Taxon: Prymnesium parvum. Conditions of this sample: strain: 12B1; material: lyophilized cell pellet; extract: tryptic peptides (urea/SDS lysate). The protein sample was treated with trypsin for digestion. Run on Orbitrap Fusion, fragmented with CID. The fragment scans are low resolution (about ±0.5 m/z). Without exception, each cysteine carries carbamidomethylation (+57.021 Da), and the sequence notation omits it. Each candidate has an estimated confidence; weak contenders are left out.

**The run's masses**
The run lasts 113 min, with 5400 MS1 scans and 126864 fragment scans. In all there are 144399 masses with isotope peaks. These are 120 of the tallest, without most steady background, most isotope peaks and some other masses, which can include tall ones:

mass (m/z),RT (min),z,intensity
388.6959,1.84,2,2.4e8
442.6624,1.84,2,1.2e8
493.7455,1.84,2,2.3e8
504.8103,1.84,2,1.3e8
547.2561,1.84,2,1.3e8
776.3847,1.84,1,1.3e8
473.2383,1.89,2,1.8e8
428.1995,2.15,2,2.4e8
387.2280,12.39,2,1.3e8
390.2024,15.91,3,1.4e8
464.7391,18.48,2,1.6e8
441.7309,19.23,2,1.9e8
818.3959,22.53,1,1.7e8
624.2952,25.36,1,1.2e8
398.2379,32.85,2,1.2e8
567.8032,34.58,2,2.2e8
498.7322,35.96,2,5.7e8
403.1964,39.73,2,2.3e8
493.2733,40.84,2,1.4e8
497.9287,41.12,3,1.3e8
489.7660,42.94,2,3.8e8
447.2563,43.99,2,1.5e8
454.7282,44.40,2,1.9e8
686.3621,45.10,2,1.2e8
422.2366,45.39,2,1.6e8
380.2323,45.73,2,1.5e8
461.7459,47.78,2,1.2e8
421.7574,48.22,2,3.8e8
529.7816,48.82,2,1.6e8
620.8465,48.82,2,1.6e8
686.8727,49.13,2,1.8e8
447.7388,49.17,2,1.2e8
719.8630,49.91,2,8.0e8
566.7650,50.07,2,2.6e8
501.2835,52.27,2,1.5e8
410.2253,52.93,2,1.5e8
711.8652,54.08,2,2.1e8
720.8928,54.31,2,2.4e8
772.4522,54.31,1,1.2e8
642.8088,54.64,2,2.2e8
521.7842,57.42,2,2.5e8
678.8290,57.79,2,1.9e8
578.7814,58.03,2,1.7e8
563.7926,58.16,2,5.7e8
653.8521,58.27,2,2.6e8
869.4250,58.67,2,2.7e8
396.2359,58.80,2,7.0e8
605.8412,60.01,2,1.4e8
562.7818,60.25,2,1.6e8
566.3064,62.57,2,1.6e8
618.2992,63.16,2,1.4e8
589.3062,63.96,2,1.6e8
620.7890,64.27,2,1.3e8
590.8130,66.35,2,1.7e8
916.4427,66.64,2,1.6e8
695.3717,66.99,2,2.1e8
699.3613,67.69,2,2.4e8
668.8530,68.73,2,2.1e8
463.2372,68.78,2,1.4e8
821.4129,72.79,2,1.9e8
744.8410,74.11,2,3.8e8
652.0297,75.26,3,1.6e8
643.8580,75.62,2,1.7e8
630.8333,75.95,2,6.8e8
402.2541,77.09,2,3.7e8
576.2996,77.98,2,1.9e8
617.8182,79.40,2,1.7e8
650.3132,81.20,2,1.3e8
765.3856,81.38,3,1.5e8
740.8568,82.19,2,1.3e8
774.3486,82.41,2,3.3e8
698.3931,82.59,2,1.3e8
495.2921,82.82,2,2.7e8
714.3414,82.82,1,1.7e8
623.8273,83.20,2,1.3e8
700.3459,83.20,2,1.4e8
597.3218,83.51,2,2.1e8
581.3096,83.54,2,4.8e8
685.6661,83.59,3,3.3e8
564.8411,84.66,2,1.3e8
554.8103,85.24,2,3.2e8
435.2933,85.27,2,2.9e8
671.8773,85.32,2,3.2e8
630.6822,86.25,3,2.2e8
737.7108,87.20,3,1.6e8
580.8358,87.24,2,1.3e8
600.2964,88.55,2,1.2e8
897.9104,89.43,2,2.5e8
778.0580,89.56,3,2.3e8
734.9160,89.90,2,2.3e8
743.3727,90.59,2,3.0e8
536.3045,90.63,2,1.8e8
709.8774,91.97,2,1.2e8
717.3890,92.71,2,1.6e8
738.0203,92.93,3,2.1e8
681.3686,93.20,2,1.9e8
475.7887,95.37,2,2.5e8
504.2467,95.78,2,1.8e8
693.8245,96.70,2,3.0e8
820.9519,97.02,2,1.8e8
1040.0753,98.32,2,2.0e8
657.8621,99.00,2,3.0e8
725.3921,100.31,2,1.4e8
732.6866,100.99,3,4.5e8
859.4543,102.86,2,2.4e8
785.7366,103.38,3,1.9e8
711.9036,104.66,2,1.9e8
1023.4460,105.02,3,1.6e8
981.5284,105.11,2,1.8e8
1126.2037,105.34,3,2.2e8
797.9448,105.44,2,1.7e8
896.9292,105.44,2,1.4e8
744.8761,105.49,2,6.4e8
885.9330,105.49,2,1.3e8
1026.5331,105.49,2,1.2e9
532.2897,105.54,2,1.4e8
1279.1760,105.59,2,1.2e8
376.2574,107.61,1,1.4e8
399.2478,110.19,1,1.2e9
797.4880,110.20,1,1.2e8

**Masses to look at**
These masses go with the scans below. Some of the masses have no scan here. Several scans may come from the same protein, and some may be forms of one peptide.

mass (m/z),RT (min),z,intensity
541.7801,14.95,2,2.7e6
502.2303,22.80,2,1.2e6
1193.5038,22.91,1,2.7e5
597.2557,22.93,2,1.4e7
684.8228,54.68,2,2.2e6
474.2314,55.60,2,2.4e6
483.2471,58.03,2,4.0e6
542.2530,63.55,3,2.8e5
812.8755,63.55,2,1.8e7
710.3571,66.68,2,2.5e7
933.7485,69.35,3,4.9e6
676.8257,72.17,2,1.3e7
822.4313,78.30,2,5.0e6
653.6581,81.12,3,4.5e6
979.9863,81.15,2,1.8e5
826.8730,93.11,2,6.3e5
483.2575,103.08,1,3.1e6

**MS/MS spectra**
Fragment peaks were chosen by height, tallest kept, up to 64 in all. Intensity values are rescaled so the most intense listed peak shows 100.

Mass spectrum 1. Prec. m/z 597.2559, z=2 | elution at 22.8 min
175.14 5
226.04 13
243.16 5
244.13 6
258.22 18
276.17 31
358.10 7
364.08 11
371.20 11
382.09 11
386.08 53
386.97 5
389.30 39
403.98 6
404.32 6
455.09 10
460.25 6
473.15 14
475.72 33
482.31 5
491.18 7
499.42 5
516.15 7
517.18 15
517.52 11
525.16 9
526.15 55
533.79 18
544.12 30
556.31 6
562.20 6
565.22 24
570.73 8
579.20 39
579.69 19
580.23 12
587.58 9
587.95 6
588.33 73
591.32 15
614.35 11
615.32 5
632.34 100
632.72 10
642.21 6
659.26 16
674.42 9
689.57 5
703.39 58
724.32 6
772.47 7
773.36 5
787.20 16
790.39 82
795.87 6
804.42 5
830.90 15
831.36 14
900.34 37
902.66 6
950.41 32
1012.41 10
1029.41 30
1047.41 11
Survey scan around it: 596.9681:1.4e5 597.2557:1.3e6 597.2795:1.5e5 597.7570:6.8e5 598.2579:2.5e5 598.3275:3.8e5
Match: ENCSADQLEK
Confidence: 99%
Assignments:
175.14 5 none
226.04 13 b2-18
243.16 5 none
244.13 6 b2
258.22 18 y2-18
276.17 31 y2
358.10 7 none
364.08 11 none
371.20 11 y3-18
382.09 11 none
386.08 53 b3-18
386.97 5 b3-18+i
389.30 39 y3
403.98 6 none
404.32 6 none
455.09 10 none
460.25 6 none
473.15 14 b4-18
475.72 33 y8^2
482.31 5 none
491.18 7 b4
499.42 5 y4-18
516.15 7 none
517.18 15 y4
517.52 11 none
525.16 9 none
526.15 55 none
533.79 18 none
544.12 30 b5-18
556.31 6 none
562.20 6 b5
565.22 24 none
570.73 8 none
579.20 39 none
579.69 19 none
580.23 12 none
587.58 9 none
587.95 6 none
588.33 73 precursor-18^2
591.32 15 none
614.35 11 y5-18
615.32 5 none
632.34 100 y5
632.72 10 none
642.21 6 none
659.26 16 b6-18
674.42 9 none
689.57 5 none
703.39 58 y6
724.32 6 none
772.47 7 y7-18
773.36 5 none
787.20 16 b7-18
790.39 82 y7
795.87 6 none
804.42 5 none
830.90 15 none
831.36 14 none
900.34 37 b8-18
902.66 6 none
950.41 32 y8
1012.41 10 none
1029.41 30 b9-18
1047.41 11 b9

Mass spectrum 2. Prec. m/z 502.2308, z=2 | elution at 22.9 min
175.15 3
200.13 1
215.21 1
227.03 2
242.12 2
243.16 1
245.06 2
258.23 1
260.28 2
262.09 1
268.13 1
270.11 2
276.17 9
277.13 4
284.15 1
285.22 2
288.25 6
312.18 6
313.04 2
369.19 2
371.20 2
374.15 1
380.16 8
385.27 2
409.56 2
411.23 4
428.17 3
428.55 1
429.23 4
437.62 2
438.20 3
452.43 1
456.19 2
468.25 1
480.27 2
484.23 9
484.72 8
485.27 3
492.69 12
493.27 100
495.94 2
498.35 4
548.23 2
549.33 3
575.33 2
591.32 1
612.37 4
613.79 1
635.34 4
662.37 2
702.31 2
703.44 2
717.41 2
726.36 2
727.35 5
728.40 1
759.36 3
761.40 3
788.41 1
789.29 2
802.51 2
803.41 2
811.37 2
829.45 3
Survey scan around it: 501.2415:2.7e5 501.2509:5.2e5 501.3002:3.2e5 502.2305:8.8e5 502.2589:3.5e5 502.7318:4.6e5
Match: EDFNSVHR
Confidence: 99%
Assignments:
175.15 3 y1
200.13 1 none
215.21 1 none
227.03 2 none
242.12 2 none
243.16 1 none
245.06 2 none
258.23 1 none
260.28 2 none
262.09 1 none
268.13 1 none
270.11 2 none
276.17 9 none
277.13 4 none
284.15 1 none
285.22 2 none
288.25 6 none
312.18 6 y2
313.04 2 none
369.19 2 none
371.20 2 none
374.15 1 none
380.16 8 none
385.27 2 none
409.56 2 none
411.23 4 y3
428.17 3 none
428.55 1 none
429.23 4 none
437.62 2 none
438.20 3 none
452.43 1 none
456.19 2 none
468.25 1 none
480.27 2 y4-18
484.23 9 none
484.72 8 none
485.27 3 none
492.69 12 none
493.27 100 precursor-18^2
495.94 2 none
498.35 4 y4
548.23 2 none
549.33 3 none
575.33 2 none
591.32 1 none
612.37 4 y5
613.79 1 none
635.34 4 none
662.37 2 none
702.31 2 none
703.44 2 none
717.41 2 none
726.36 2 none
727.35 5 none
728.40 1 none
759.36 3 y6
761.40 3 none
788.41 1 none
789.29 2 none
802.51 2 none
803.41 2 none
811.37 2 none
829.45 3 b7

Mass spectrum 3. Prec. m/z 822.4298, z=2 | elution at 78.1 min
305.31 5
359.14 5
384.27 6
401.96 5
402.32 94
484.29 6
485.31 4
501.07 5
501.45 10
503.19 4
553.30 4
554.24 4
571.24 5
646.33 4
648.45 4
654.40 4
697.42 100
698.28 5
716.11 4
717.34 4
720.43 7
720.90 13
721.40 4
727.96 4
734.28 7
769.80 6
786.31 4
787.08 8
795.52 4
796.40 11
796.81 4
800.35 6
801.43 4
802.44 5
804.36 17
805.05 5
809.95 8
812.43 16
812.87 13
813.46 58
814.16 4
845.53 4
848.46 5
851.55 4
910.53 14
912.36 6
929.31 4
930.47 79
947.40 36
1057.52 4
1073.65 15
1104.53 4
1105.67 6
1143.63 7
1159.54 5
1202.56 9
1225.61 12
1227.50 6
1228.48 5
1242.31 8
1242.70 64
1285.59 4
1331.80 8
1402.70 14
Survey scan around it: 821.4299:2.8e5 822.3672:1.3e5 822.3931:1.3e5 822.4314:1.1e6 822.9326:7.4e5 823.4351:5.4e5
Match: QLAEEYNVPVVPGTK
Confidence: 99%
Assignments:
305.31 5 y3
359.14 5 none
384.27 6 y4-18
401.96 5 none
402.32 94 y4
484.29 6 y5-17
485.31 4 none
501.07 5 none
501.45 10 y5
503.19 4 none
553.30 4 b5-18
554.24 4 b5-17
571.24 5 b5
646.33 4 none
648.45 4 none
654.40 4 none
697.42 100 y7
698.28 5 y7+i
716.11 4 none
717.34 4 b6-17
720.43 7 none
720.90 13 none
721.40 4 none
727.96 4 none
734.28 7 b6
769.80 6 none
786.31 4 none
787.08 8 none
795.52 4 none
796.40 11 y8
796.81 4 none
800.35 6 none
801.43 4 none
802.44 5 none
804.36 17 none
805.05 5 none
809.95 8 none
812.43 16 none
812.87 13 none
813.46 58 precursor-18^2
814.16 4 none
845.53 4 none
848.46 5 b7
851.55 4 none
910.53 14 y9
912.36 6 none
929.31 4 b8-18
930.47 79 b8-17
947.40 36 b8
1057.52 4 none
1073.65 15 y10
1104.53 4 none
1105.67 6 none
1143.63 7 b10
1159.54 5 none
1202.56 9 y11
1225.61 12 b11-17
1227.50 6 none
1228.48 5 none
1242.31 8 none
1242.70 64 b11
1285.59 4 none
1331.80 8 y12
1402.70 14 y13

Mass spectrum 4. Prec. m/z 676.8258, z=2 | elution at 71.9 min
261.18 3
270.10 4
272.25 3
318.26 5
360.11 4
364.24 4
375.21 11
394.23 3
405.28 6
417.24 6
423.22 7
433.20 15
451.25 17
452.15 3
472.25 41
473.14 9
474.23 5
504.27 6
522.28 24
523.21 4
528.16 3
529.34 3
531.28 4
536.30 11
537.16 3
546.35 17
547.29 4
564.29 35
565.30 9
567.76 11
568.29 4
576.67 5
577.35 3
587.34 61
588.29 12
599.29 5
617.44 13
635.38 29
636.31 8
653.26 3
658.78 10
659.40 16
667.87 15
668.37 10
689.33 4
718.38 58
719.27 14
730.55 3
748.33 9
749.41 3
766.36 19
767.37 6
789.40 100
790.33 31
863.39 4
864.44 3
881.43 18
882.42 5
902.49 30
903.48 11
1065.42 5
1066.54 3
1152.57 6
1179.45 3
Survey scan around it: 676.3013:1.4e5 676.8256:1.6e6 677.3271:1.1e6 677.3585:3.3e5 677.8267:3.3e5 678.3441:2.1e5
Match: LSSYIAMDPAER
Confidence: 99%
Assignments:
261.18 3 none
270.10 4 b3-18
272.25 3 none
318.26 5 none
360.11 4 none
364.24 4 none
375.21 11 y3
394.23 3 none
405.28 6 none
417.24 6 none
423.22 7 a4
433.20 15 b4-18
451.25 17 b4
452.15 3 b4+i
472.25 41 y4
473.14 9 y4+i
474.23 5 none
504.27 6 none
522.28 24 none
523.21 4 none
528.16 3 none
529.34 3 none
531.28 4 none
536.30 11 a5
537.16 3 none
546.35 17 b5-18
547.29 4 none
564.29 35 b5
565.30 9 b5+i
567.76 11 y10-18^2
568.29 4 none
576.67 5 none
577.35 3 none
587.34 61 y5
588.29 12 y5+i
599.29 5 none
617.44 13 b6-18
635.38 29 b6
636.31 8 b6+i
653.26 3 none
658.78 10 none
659.40 16 none
667.87 15 precursor-18^2
668.37 10 none
689.33 4 none
718.38 58 y6
719.27 14 y6+i
730.55 3 none
748.33 9 b7-18
749.41 3 b7-18+i
766.36 19 b7
767.37 6 b7+i
789.40 100 y7
790.33 31 y7+i
863.39 4 b8-18
864.44 3 none
881.43 18 b8
882.42 5 b8+i
902.49 30 y8
903.48 11 y8+i
1065.42 5 none
1066.54 3 none
1152.57 6 y10
1179.45 3 none

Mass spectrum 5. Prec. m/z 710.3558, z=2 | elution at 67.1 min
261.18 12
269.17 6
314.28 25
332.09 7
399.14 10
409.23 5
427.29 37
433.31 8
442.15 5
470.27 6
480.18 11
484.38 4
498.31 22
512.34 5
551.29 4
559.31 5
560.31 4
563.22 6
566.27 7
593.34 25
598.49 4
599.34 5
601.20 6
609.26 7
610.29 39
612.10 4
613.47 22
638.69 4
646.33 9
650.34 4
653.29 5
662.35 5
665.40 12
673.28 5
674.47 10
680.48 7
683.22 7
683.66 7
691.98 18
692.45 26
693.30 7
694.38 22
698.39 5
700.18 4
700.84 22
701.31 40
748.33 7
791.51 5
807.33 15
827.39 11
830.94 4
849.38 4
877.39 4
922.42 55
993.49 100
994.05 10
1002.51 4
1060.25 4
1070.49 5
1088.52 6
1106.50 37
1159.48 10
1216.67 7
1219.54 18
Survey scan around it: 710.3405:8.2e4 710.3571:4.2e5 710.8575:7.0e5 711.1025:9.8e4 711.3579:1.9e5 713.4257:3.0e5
Match: TVLIADVDCTAGGK
Confidence: 99%
Assignments:
261.18 12 y3
269.17 6 none
314.28 25 b3
332.09 7 y4
399.14 10 a4
409.23 5 b4-18
427.29 37 b4
433.31 8 y5
442.15 5 none
470.27 6 a5
480.18 11 b5-18
484.38 4 none
498.31 22 b5
512.34 5 none
551.29 4 none
559.31 5 none
560.31 4 none
563.22 6 none
566.27 7 none
593.34 25 y6
598.49 4 none
599.34 5 none
601.20 6 none
609.26 7 none
610.29 39 y12^2
612.10 4 none
613.47 22 b6
638.69 4 none
646.33 9 none
650.34 4 none
653.29 5 none
662.35 5 none
665.40 12 none
673.28 5 none
674.47 10 none
680.48 7 none
683.22 7 none
683.66 7 none
691.98 18 none
692.45 26 none
693.30 7 none
694.38 22 b7-18
698.39 5 none
700.18 4 none
700.84 22 none
701.31 40 precursor-18^2
748.33 7 none
791.51 5 none
807.33 15 y8
827.39 11 b8
830.94 4 none
849.38 4 none
877.39 4 none
922.42 55 y9
993.49 100 y10
994.05 10 none
1002.51 4 none
1060.25 4 none
1070.49 5 b10-18
1088.52 6 none
1106.50 37 y11
1159.48 10 b11
1216.67 7 b12
1219.54 18 y12

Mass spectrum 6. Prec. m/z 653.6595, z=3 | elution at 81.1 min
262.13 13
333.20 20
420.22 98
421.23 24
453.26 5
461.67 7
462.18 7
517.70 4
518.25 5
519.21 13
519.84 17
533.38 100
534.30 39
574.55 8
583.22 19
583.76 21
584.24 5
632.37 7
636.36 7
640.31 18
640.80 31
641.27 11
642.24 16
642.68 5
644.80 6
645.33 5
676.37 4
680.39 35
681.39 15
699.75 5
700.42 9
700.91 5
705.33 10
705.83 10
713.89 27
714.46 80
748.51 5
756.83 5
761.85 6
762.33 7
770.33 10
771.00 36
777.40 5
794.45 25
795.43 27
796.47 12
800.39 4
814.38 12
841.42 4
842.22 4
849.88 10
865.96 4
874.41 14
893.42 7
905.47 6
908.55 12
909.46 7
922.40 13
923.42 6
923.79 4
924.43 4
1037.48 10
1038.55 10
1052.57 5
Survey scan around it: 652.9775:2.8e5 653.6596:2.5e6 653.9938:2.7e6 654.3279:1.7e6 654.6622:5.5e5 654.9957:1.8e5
Match: IVMHQGELEQNFLSASR
Confidence: 99%
Assignments:
262.13 13 y2
333.20 20 y3
420.22 98 y4
421.23 24 y4+i
453.26 5 none
461.67 7 y8^2
462.18 7 none
517.70 4 none
518.25 5 none
519.21 13 b9^2
519.84 17 none
533.38 100 y5
534.30 39 y5+i
574.55 8 none
583.22 19 none
583.76 21 b10^2
584.24 5 none
632.37 7 none
636.36 7 none
640.31 18 none
640.80 31 b11^2
641.27 11 none
642.24 16 none
642.68 5 none
644.80 6 none
645.33 5 none
676.37 4 none
680.39 35 y6
681.39 15 y6+i
699.75 5 none
700.42 9 none
700.91 5 none
705.33 10 b12-17^2 or b12-18^2
705.83 10 none
713.89 27 b12^2
714.46 80 none
748.51 5 none
756.83 5 none
761.85 6 none
762.33 7 none
770.33 10 b13^2
771.00 36 none
777.40 5 none
794.45 25 y7
795.43 27 b7
796.47 12 b7+i
800.39 4 none
814.38 12 b14^2
841.42 4 none
842.22 4 none
849.88 10 b15^2
865.96 4 none
874.41 14 y15^2
893.42 7 none
905.47 6 y8-17
908.55 12 b8
909.46 7 b8+i
922.40 13 y8
923.42 6 none
923.79 4 none
924.43 4 none
1037.48 10 b9
1038.55 10 none
1052.57 5 none

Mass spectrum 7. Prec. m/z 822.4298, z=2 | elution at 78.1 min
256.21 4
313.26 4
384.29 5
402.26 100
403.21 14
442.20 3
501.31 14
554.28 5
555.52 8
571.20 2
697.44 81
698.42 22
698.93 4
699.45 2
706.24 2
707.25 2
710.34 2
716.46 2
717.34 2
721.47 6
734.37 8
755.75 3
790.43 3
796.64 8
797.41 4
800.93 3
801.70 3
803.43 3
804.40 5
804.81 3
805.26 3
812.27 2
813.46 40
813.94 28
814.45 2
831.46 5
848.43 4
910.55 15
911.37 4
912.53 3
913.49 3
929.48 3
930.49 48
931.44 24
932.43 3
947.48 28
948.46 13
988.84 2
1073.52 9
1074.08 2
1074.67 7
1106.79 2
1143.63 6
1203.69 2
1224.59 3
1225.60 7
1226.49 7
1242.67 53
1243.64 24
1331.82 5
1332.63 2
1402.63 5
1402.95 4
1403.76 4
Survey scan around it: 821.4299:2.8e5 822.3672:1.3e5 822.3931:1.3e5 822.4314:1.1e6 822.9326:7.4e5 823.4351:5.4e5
Same precursor as scan 3 and at about the same time. Recurring here: scan 3's b11, y4, y5, y7, y8, y9, y10 and y12.
Match: QLAEEYNVPVVPGTK
Confidence: 99%
Assignments:
256.21 4 none
313.26 4 b3
384.29 5 y4-18
402.26 100 y4
403.21 14 y4+i
442.20 3 b4
501.31 14 y5
554.28 5 b5-17
555.52 8 none
571.20 2 b5
697.44 81 y7
698.42 22 y7+i
698.93 4 none
699.45 2 none
706.24 2 none
707.25 2 none
710.34 2 none
716.46 2 none
717.34 2 b6-17
721.47 6 none
734.37 8 b6
755.75 3 none
790.43 3 none
796.64 8 y8
797.41 4 none
800.93 3 none
801.70 3 none
803.43 3 none
804.40 5 none
804.81 3 none
805.26 3 none
812.27 2 none
813.46 40 precursor-18^2
813.94 28 none
814.45 2 none
831.46 5 b7-17
848.43 4 b7
910.55 15 y9
911.37 4 y9+i
912.53 3 none
913.49 3 none
929.48 3 b8-18
930.49 48 b8-17
931.44 24 b8-17+i
932.43 3 none
947.48 28 b8
948.46 13 b8+i
988.84 2 none
1073.52 9 y10
1074.08 2 none
1074.67 7 none
1106.79 2 none
1143.63 6 b10
1203.69 2 none
1224.59 3 b11-18
1225.60 7 b11-17
1226.49 7 b11-17+i
1242.67 53 b11
1243.64 24 b11+i
1331.82 5 y12
1332.63 2 y12+i
1402.63 5 none
1402.95 4 none
1403.76 4 none

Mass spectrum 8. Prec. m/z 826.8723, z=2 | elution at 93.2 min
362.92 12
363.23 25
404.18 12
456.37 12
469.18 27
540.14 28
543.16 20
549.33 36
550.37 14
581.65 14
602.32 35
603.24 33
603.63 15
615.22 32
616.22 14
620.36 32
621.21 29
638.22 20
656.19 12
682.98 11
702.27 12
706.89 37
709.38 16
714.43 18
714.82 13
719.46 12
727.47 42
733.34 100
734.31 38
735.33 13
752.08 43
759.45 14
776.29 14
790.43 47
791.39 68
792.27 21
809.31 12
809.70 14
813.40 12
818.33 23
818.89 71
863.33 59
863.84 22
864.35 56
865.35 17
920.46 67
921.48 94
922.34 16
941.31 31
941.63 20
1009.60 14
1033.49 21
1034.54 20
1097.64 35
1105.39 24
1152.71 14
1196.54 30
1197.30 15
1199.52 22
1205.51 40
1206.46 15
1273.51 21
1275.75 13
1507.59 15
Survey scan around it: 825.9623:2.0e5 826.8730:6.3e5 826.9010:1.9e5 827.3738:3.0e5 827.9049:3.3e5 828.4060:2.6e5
Match: [Formyl]-FVESELGPGCSVDTK
Confidence: 85%
Other contenders: something else - 15%
Assignments:
362.92 12 none
363.23 25 y3
404.18 12 b3
456.37 12 none
469.18 27 none
540.14 28 none
543.16 20 none
549.33 36 y5
550.37 14 y5+i
581.65 14 none
602.32 35 b5-18
603.24 33 none
603.63 15 none
615.22 32 none
616.22 14 none
620.36 32 b5
621.21 29 none
638.22 20 none
656.19 12 none
682.98 11 none
702.27 12 none
706.89 37 none
709.38 16 y6
714.43 18 none
714.82 13 none
719.46 12 none
727.47 42 none
733.34 100 b6
734.31 38 b6+i
735.33 13 none
752.08 43 none
759.45 14 none
776.29 14 none
790.43 47 b7
791.39 68 none
792.27 21 none
809.31 12 none
809.70 14 none
813.40 12 none
818.33 23 none
818.89 71 none
863.33 59 y8
863.84 22 none
864.35 56 none
865.35 17 none
920.46 67 y9
921.48 94 none
922.34 16 none
941.31 31 none
941.63 20 none
1009.60 14 none
1033.49 21 y10
1034.54 20 none
1097.64 35 none
1105.39 24 none
1152.71 14 none
1196.54 30 none
1197.30 15 none
1199.52 22 none
1205.51 40 none
1206.46 15 none
1273.51 21 none
1275.75 13 none
1507.59 15 none

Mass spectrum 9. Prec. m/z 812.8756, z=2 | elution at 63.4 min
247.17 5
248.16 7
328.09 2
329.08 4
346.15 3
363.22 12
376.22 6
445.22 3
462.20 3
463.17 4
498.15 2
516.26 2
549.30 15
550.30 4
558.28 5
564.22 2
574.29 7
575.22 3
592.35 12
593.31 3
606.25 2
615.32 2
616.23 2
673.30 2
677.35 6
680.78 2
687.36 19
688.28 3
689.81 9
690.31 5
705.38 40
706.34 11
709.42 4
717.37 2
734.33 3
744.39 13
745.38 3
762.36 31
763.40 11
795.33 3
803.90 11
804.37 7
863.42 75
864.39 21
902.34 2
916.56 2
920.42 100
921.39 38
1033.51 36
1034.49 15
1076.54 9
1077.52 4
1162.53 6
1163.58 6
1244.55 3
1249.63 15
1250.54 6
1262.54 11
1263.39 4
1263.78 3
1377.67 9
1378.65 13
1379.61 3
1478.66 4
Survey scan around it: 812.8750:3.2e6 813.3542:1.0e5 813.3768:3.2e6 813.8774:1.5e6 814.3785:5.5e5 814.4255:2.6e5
Against scan 8, the neutral mass is about 27.99 Da lighter. The peaks in common include that scan's y3, y5, y6, y8, y9 and y10. Moved by the same mass: that scan's b3 to 376.22, b5 to 592.35, b6 to 705.38, b7 to 762.36.
Match: FVESELGPGCSVDTK
Confidence: 99%
Assignments:
247.17 5 b2
248.16 7 y2
328.09 2 none
329.08 4 none
346.15 3 y3-17
363.22 12 y3
376.22 6 b3
445.22 3 none
462.20 3 y4
463.17 4 b4
498.15 2 none
516.26 2 none
549.30 15 y5
550.30 4 y5+i
558.28 5 none
564.22 2 a5
574.29 7 b5-18
575.22 3 none
592.35 12 b5
593.31 3 b5+i
606.25 2 none
615.32 2 none
616.23 2 none
673.30 2 none
677.35 6 a6
680.78 2 none
687.36 19 b6-18
688.28 3 b6-18+i
689.81 9 y13^2
690.31 5 none
705.38 40 b6
706.34 11 b6+i
709.42 4 y6
717.37 2 none
734.33 3 a7
744.39 13 b7-18
745.38 3 none
762.36 31 b7
763.40 11 b7+i
795.33 3 none
803.90 11 precursor-18^2
804.37 7 none
863.42 75 y8
864.39 21 y8+i
902.34 2 y9-18
916.56 2 b9
920.42 100 y9
921.39 38 y9+i
1033.51 36 y10
1034.49 15 y10+i
1076.54 9 b10
1077.52 4 b10+i
1162.53 6 y11
1163.58 6 b11
1244.55 3 b12-18
1249.63 15 y12
1250.54 6 y12+i
1262.54 11 b12
1263.39 4 b12+i
1263.78 3 none
1377.67 9 b13
1378.65 13 y13
1379.61 3 y13+i
1478.66 4 b14

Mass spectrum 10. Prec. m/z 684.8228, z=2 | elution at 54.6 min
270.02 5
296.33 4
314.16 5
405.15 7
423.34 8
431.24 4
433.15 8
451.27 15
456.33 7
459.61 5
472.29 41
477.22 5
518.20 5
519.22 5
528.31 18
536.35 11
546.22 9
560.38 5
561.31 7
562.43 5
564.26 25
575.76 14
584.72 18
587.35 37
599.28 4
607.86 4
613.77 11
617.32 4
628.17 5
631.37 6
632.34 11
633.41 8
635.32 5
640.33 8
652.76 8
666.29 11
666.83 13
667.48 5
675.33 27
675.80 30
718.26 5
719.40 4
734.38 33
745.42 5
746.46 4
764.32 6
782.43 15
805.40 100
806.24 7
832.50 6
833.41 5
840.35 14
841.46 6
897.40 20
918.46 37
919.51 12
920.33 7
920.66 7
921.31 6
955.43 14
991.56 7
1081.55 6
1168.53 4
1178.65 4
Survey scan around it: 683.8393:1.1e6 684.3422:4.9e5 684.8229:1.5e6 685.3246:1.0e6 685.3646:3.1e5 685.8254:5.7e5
Compared with scan 4, this peptide measures about 15.99 Da heavier. Shared peaks include that scan's b4, b5, b6, y4 and y5. Shifted by that mass: that scan's b7 to 782.43, b8 to 897.40, y6 to 734.38, y7 to 805.40, y8 to 918.46.
Match: LSSYIAM[Oxidation]DPAER
Confidence: 99%
Assignments:
270.02 5 none
296.33 4 none
314.16 5 none
405.15 7 none
423.34 8 a4
431.24 4 none
433.15 8 b4-18
451.27 15 b4
456.33 7 none
459.61 5 none
472.29 41 y4
477.22 5 none
518.20 5 none
519.22 5 none
528.31 18 none
536.35 11 a5
546.22 9 b5-18
560.38 5 none
561.31 7 none
562.43 5 none
564.26 25 b5
575.76 14 y10-18^2
584.72 18 y10^2
587.35 37 y5
599.28 4 none
607.86 4 none
613.77 11 none
617.32 4 b6-18
628.17 5 none
631.37 6 none
632.34 11 none
633.41 8 none
635.32 5 b6
640.33 8 none
652.76 8 none
666.29 11 none
666.83 13 none
667.48 5 none
675.33 27 none
675.80 30 precursor-18^2
718.26 5 none
719.40 4 none
734.38 33 y6
745.42 5 none
746.46 4 none
764.32 6 b7-18
782.43 15 b7
805.40 100 y7
806.24 7 y7+i
832.50 6 none
833.41 5 none
840.35 14 none
841.46 6 none
897.40 20 b8
918.46 37 y8
919.51 12 y8+i
920.33 7 none
920.66 7 none
921.31 6 none
955.43 14 none
991.56 7 none
1081.55 6 y9
1168.53 4 y10
1178.65 4 none

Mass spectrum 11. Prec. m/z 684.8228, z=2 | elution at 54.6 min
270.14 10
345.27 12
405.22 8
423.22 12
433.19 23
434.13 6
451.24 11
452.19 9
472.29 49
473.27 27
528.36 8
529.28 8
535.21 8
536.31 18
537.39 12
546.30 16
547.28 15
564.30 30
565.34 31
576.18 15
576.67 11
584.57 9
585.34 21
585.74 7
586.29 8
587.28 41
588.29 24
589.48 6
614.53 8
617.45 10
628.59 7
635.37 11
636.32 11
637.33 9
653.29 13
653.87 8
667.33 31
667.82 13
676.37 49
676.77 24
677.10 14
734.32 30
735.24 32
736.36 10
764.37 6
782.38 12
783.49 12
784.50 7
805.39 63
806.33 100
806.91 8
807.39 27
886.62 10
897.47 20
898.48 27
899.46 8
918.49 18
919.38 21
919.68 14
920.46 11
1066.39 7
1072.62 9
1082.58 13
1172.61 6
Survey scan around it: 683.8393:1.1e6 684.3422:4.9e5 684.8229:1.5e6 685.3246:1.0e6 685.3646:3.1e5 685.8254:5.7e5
The same precursor as scan 10 and at about the same time. Recurring here: that scan's b6, b7, b8, y4, y5, y6, y7 and y8.
Match: LSSYIAM[Oxidation]DPAER
Confidence: 99%
Assignments:
270.14 10 b3-18
345.27 12 none
405.22 8 none
423.22 12 a4
433.19 23 b4-18
434.13 6 b4-18+i
451.24 11 b4
452.19 9 none
472.29 49 y4
473.27 27 none
528.36 8 none
529.28 8 none
535.21 8 none
536.31 18 a5
537.39 12 none
546.30 16 b5-18
547.28 15 none
564.30 30 b5
565.34 31 none
576.18 15 none
576.67 11 none
584.57 9 none
585.34 21 none
585.74 7 none
586.29 8 none
587.28 41 y5
588.29 24 none
589.48 6 none
614.53 8 none
617.45 10 b6-18
628.59 7 y11^2
635.37 11 b6
636.32 11 none
637.33 9 none
653.29 13 none
653.87 8 none
667.33 31 none
667.82 13 none
676.37 49 none
676.77 24 none
677.10 14 none
734.32 30 y6
735.24 32 none
736.36 10 none
764.37 6 b7-18
782.38 12 b7
783.49 12 none
784.50 7 none
805.39 63 y7
806.33 100 none
806.91 8 none
807.39 27 none
886.62 10 none
897.47 20 b8
898.48 27 none
899.46 8 none
918.49 18 y8
919.38 21 none
919.68 14 none
920.46 11 none
1066.39 7 none
1072.62 9 none
1082.58 13 none
1172.61 6 none

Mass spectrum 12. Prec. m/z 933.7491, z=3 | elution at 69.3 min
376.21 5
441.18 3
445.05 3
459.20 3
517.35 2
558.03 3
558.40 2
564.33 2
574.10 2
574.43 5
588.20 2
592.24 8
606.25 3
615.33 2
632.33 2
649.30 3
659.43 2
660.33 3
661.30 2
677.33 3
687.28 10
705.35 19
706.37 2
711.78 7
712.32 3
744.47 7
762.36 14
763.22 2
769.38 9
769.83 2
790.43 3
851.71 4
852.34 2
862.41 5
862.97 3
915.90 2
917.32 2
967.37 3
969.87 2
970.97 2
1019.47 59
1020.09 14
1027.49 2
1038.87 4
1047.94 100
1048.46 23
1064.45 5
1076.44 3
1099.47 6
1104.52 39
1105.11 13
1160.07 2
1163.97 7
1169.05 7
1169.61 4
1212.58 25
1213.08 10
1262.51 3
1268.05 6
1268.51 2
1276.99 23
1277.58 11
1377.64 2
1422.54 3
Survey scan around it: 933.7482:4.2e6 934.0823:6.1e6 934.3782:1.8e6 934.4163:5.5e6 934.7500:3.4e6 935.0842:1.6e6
Against scan 9, this peptide measures about 1174.49 Da heavier. The peaks in common include scan 9's b3, b5, b6, b7, b10 and b13. Moved by the same mass, divided by the ion's charge: scan 9's y2 to 1422.54 (y12 here), y13^2 to 1276.99 (y23^2 here).
Match: FVESELGPGCSVDTKENCSADQLEK
Confidence: 99%
Assignments:
376.21 5 b3
441.18 3 none
445.05 3 none
459.20 3 none
517.35 2 none
558.03 3 none
558.40 2 none
564.33 2 none
574.10 2 none
574.43 5 none
588.20 2 none
592.24 8 b5
606.25 3 none
615.33 2 none
632.33 2 y5
649.30 3 none
659.43 2 none
660.33 3 none
661.30 2 none
677.33 3 a6
687.28 10 b6-18
705.35 19 b6
706.37 2 b6+i
711.78 7 y12^2
712.32 3 none
744.47 7 none
762.36 14 b7
763.22 2 b7+i
769.38 9 y13^2
769.83 2 none
790.43 3 y7
851.71 4 none
852.34 2 none
862.41 5 y15^2
862.97 3 none
915.90 2 none
917.32 2 none
967.37 3 none
969.87 2 none
970.97 2 none
1019.47 59 y18^2
1020.09 14 none
1027.49 2 none
1038.87 4 none
1047.94 100 y19^2
1048.46 23 none
1064.45 5 y9
1076.44 3 b10
1099.47 6 none
1104.52 39 y20^2
1105.11 13 none
1160.07 2 none
1163.97 7 none
1169.05 7 y21^2
1169.61 4 none
1212.58 25 y22^2
1213.08 10 none
1262.51 3 none
1268.05 6 y23-18^2
1268.51 2 none
1276.99 23 y23^2
1277.58 11 none
1377.64 2 b13
1422.54 3 y12

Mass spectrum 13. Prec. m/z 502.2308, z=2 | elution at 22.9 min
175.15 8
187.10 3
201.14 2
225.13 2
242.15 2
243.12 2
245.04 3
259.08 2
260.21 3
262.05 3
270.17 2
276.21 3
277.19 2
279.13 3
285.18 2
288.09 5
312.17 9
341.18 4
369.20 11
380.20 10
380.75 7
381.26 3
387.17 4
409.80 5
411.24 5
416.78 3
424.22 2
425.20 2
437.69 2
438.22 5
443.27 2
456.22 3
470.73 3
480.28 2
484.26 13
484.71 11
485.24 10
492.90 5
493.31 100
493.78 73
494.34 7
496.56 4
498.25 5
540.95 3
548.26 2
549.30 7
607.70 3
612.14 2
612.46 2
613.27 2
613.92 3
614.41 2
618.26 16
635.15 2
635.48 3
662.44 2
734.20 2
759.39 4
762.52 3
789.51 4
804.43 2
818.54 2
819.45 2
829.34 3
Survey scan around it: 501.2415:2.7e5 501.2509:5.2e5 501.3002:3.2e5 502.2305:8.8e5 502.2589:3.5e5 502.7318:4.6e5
Same precursor as scan 2 and at about the same time. The peaks in common include that scan's b7, y1, y2, y3, y4 and y6.
Match: EDFNSVHR
Confidence: 99%
Assignments:
175.15 8 y1
187.10 3 none
201.14 2 none
225.13 2 none
242.15 2 none
243.12 2 none
245.04 3 b2
259.08 2 none
260.21 3 none
262.05 3 none
270.17 2 none
276.21 3 none
277.19 2 none
279.13 3 none
285.18 2 none
288.09 5 none
312.17 9 y2
341.18 4 none
369.20 11 none
380.20 10 y6^2
380.75 7 none
381.26 3 none
387.17 4 none
409.80 5 none
411.24 5 y3
416.78 3 none
424.22 2 none
425.20 2 none
437.69 2 none
438.22 5 none
443.27 2 none
456.22 3 none
470.73 3 none
480.28 2 y4-18
484.26 13 none
484.71 11 none
485.24 10 none
492.90 5 none
493.31 100 precursor-18^2
493.78 73 none
494.34 7 none
496.56 4 none
498.25 5 y4
540.95 3 none
548.26 2 none
549.30 7 none
607.70 3 none
612.14 2 none
612.46 2 none
613.27 2 none
613.92 3 none
614.41 2 none
618.26 16 none
635.15 2 none
635.48 3 none
662.44 2 none
734.20 2 none
759.39 4 y6
762.52 3 none
789.51 4 none
804.43 2 none
818.54 2 none
819.45 2 none
829.34 3 b7

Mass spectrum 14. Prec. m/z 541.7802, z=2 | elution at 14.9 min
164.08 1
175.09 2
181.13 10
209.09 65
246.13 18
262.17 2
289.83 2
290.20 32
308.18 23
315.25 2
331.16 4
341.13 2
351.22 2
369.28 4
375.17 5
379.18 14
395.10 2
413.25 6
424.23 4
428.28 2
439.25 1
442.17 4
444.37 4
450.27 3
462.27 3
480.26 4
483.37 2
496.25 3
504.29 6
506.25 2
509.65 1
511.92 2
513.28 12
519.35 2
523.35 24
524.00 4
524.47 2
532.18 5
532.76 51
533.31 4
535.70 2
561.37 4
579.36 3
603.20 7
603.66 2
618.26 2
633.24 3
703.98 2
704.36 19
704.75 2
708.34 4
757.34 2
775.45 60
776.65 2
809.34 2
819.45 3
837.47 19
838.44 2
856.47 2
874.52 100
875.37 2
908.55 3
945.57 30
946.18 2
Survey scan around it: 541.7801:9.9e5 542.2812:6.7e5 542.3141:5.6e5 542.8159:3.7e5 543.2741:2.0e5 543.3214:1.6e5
Match: HAVATVEEAR
Confidence: 99%
Assignments:
164.08 1 none
175.09 2 y1
181.13 10 a2
209.09 65 b2
246.13 18 y2
262.17 2 none
289.83 2 none
290.20 32 b3-18 or b6^2
308.18 23 b3
315.25 2 none
331.16 4 none
341.13 2 none
351.22 2 none
369.28 4 none
375.17 5 y3
379.18 14 b4
395.10 2 none
413.25 6 none
424.23 4 none
428.28 2 none
439.25 1 none
442.17 4 none
444.37 4 none
450.27 3 none
462.27 3 b5-18
480.26 4 b5
483.37 2 none
496.25 3 none
504.29 6 y4
506.25 2 none
509.65 1 none
511.92 2 none
513.28 12 none
519.35 2 none
523.35 24 none
524.00 4 none
524.47 2 none
532.18 5 none
532.76 51 precursor-18^2
533.31 4 none
535.70 2 none
561.37 4 b6-18
579.36 3 b6
603.20 7 none
603.66 2 none
618.26 2 none
633.24 3 none
703.98 2 none
704.36 19 y6
704.75 2 none
708.34 4 b7
757.34 2 none
775.45 60 y7
776.65 2 none
809.34 2 none
819.45 3 b8-18
837.47 19 b8
838.44 2 b8+i
856.47 2 y8-18
874.52 100 y8
875.37 2 y8+i
908.55 3 b9
945.57 30 y9
946.18 2 none

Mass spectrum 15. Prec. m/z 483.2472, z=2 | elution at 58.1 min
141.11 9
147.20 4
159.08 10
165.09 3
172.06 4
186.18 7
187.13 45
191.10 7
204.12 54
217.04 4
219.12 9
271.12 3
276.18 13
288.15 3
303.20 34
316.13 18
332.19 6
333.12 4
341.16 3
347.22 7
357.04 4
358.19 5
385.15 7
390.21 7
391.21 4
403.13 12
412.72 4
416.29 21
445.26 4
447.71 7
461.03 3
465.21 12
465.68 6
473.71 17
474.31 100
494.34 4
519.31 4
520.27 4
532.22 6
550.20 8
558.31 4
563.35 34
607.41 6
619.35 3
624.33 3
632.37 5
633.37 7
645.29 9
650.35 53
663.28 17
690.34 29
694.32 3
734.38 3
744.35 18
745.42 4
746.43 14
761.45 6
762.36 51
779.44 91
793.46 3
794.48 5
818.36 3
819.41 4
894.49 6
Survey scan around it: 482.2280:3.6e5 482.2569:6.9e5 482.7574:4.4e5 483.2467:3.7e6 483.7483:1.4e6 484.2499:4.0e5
Match: ADESFLVGK
Confidence: 99%
Assignments:
141.11 9 none
147.20 4 y1
159.08 10 a2
165.09 3 none
172.06 4 none
186.18 7 y2-18
187.13 45 b2
191.10 7 none
204.12 54 y2
217.04 4 none
219.12 9 none
271.12 3 none
276.18 13 none
288.15 3 a3
303.20 34 y3
316.13 18 b3
332.19 6 none
333.12 4 none
341.16 3 none
347.22 7 none
357.04 4 none
358.19 5 none
385.15 7 b4-18
390.21 7 y7^2
391.21 4 none
403.13 12 b4
412.72 4 none
416.29 21 y4
445.26 4 none
447.71 7 y8^2
461.03 3 none
465.21 12 none
465.68 6 none
473.71 17 none
474.31 100 precursor-18^2
494.34 4 none
519.31 4 none
520.27 4 none
532.22 6 b5-18
550.20 8 b5
558.31 4 none
563.35 34 y5
607.41 6 none
619.35 3 none
624.33 3 none
632.37 5 y6-18
633.37 7 y6-17
645.29 9 b6-18
650.35 53 y6
663.28 17 b6
690.34 29 none
694.32 3 none
734.38 3 a7
744.35 18 b7-18
745.42 4 b7-18+i
746.43 14 none
761.45 6 y7-18
762.36 51 b7
779.44 91 y7
793.46 3 none
794.48 5 none
818.36 3 none
819.41 4 b8
894.49 6 y8

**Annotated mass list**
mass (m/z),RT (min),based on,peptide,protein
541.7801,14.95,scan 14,HAVATVEEAR,Pyruvate carboxylase (A0AB34K658)
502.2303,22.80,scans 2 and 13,EDFNSVHR,Pyruvate carboxylase (A0AB34K658)
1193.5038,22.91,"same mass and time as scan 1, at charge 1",ENCSADQLEK,Thioredoxin domain-containing protein (A0AB34JY72)
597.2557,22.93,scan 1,ENCSADQLEK,Thioredoxin domain-containing protein (A0AB34JY72)
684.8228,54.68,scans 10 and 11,LSSYIAM[Oxidation]DPAER,Thioredoxin domain-containing protein (A0AB34JY72)
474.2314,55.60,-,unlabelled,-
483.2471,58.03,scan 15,ADESFLVGK,Pyruvate carboxylase (A0AB34K658)
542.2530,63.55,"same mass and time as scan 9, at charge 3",FVESELGPGCSVDTK,Thioredoxin domain-containing protein (A0AB34JY72)
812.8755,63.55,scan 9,FVESELGPGCSVDTK,Thioredoxin domain-containing protein (A0AB34JY72)
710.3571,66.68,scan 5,TVLIADVDCTAGGK,Thioredoxin domain-containing protein (A0AB34JY72)
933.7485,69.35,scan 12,FVESELGPGCSVDTKENCSADQLEK,Thioredoxin domain-containing protein (A0AB34JY72)
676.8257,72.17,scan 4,LSSYIAMDPAER,Thioredoxin domain-containing protein (A0AB34JY72)
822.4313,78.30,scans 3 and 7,QLAEEYNVPVVPGTK,Pyruvate carboxylase (A0AB34K658)
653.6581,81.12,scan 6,IVMHQGELEQNFLSASR,Pyruvate carboxylase (A0AB34K658)
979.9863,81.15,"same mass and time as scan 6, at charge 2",IVMHQGELEQNFLSASR,Pyruvate carboxylase (A0AB34K658)
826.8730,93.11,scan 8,[Formyl]-FVESELGPGCSVDTK,Thioredoxin domain-containing protein (A0AB34JY72)
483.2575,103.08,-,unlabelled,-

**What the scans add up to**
- Scans 1, 4, 5, 8, 9, 10, 11 and 12: 5 peptides of Thioredoxin domain-containing protein (AB1Y20_015587, A0AB34JY72). These scans cover residues 17-30 and 69-105 of its 172 residues.
- Scans 2, 3, 6, 7, 13, 14 and 15: 5 peptides of Pyruvate carboxylase (AB1Y20_000691, A0AB34K658). These scans cover residues 79-86, 89-97, 166-190 and 215-231 of its 1194 residues.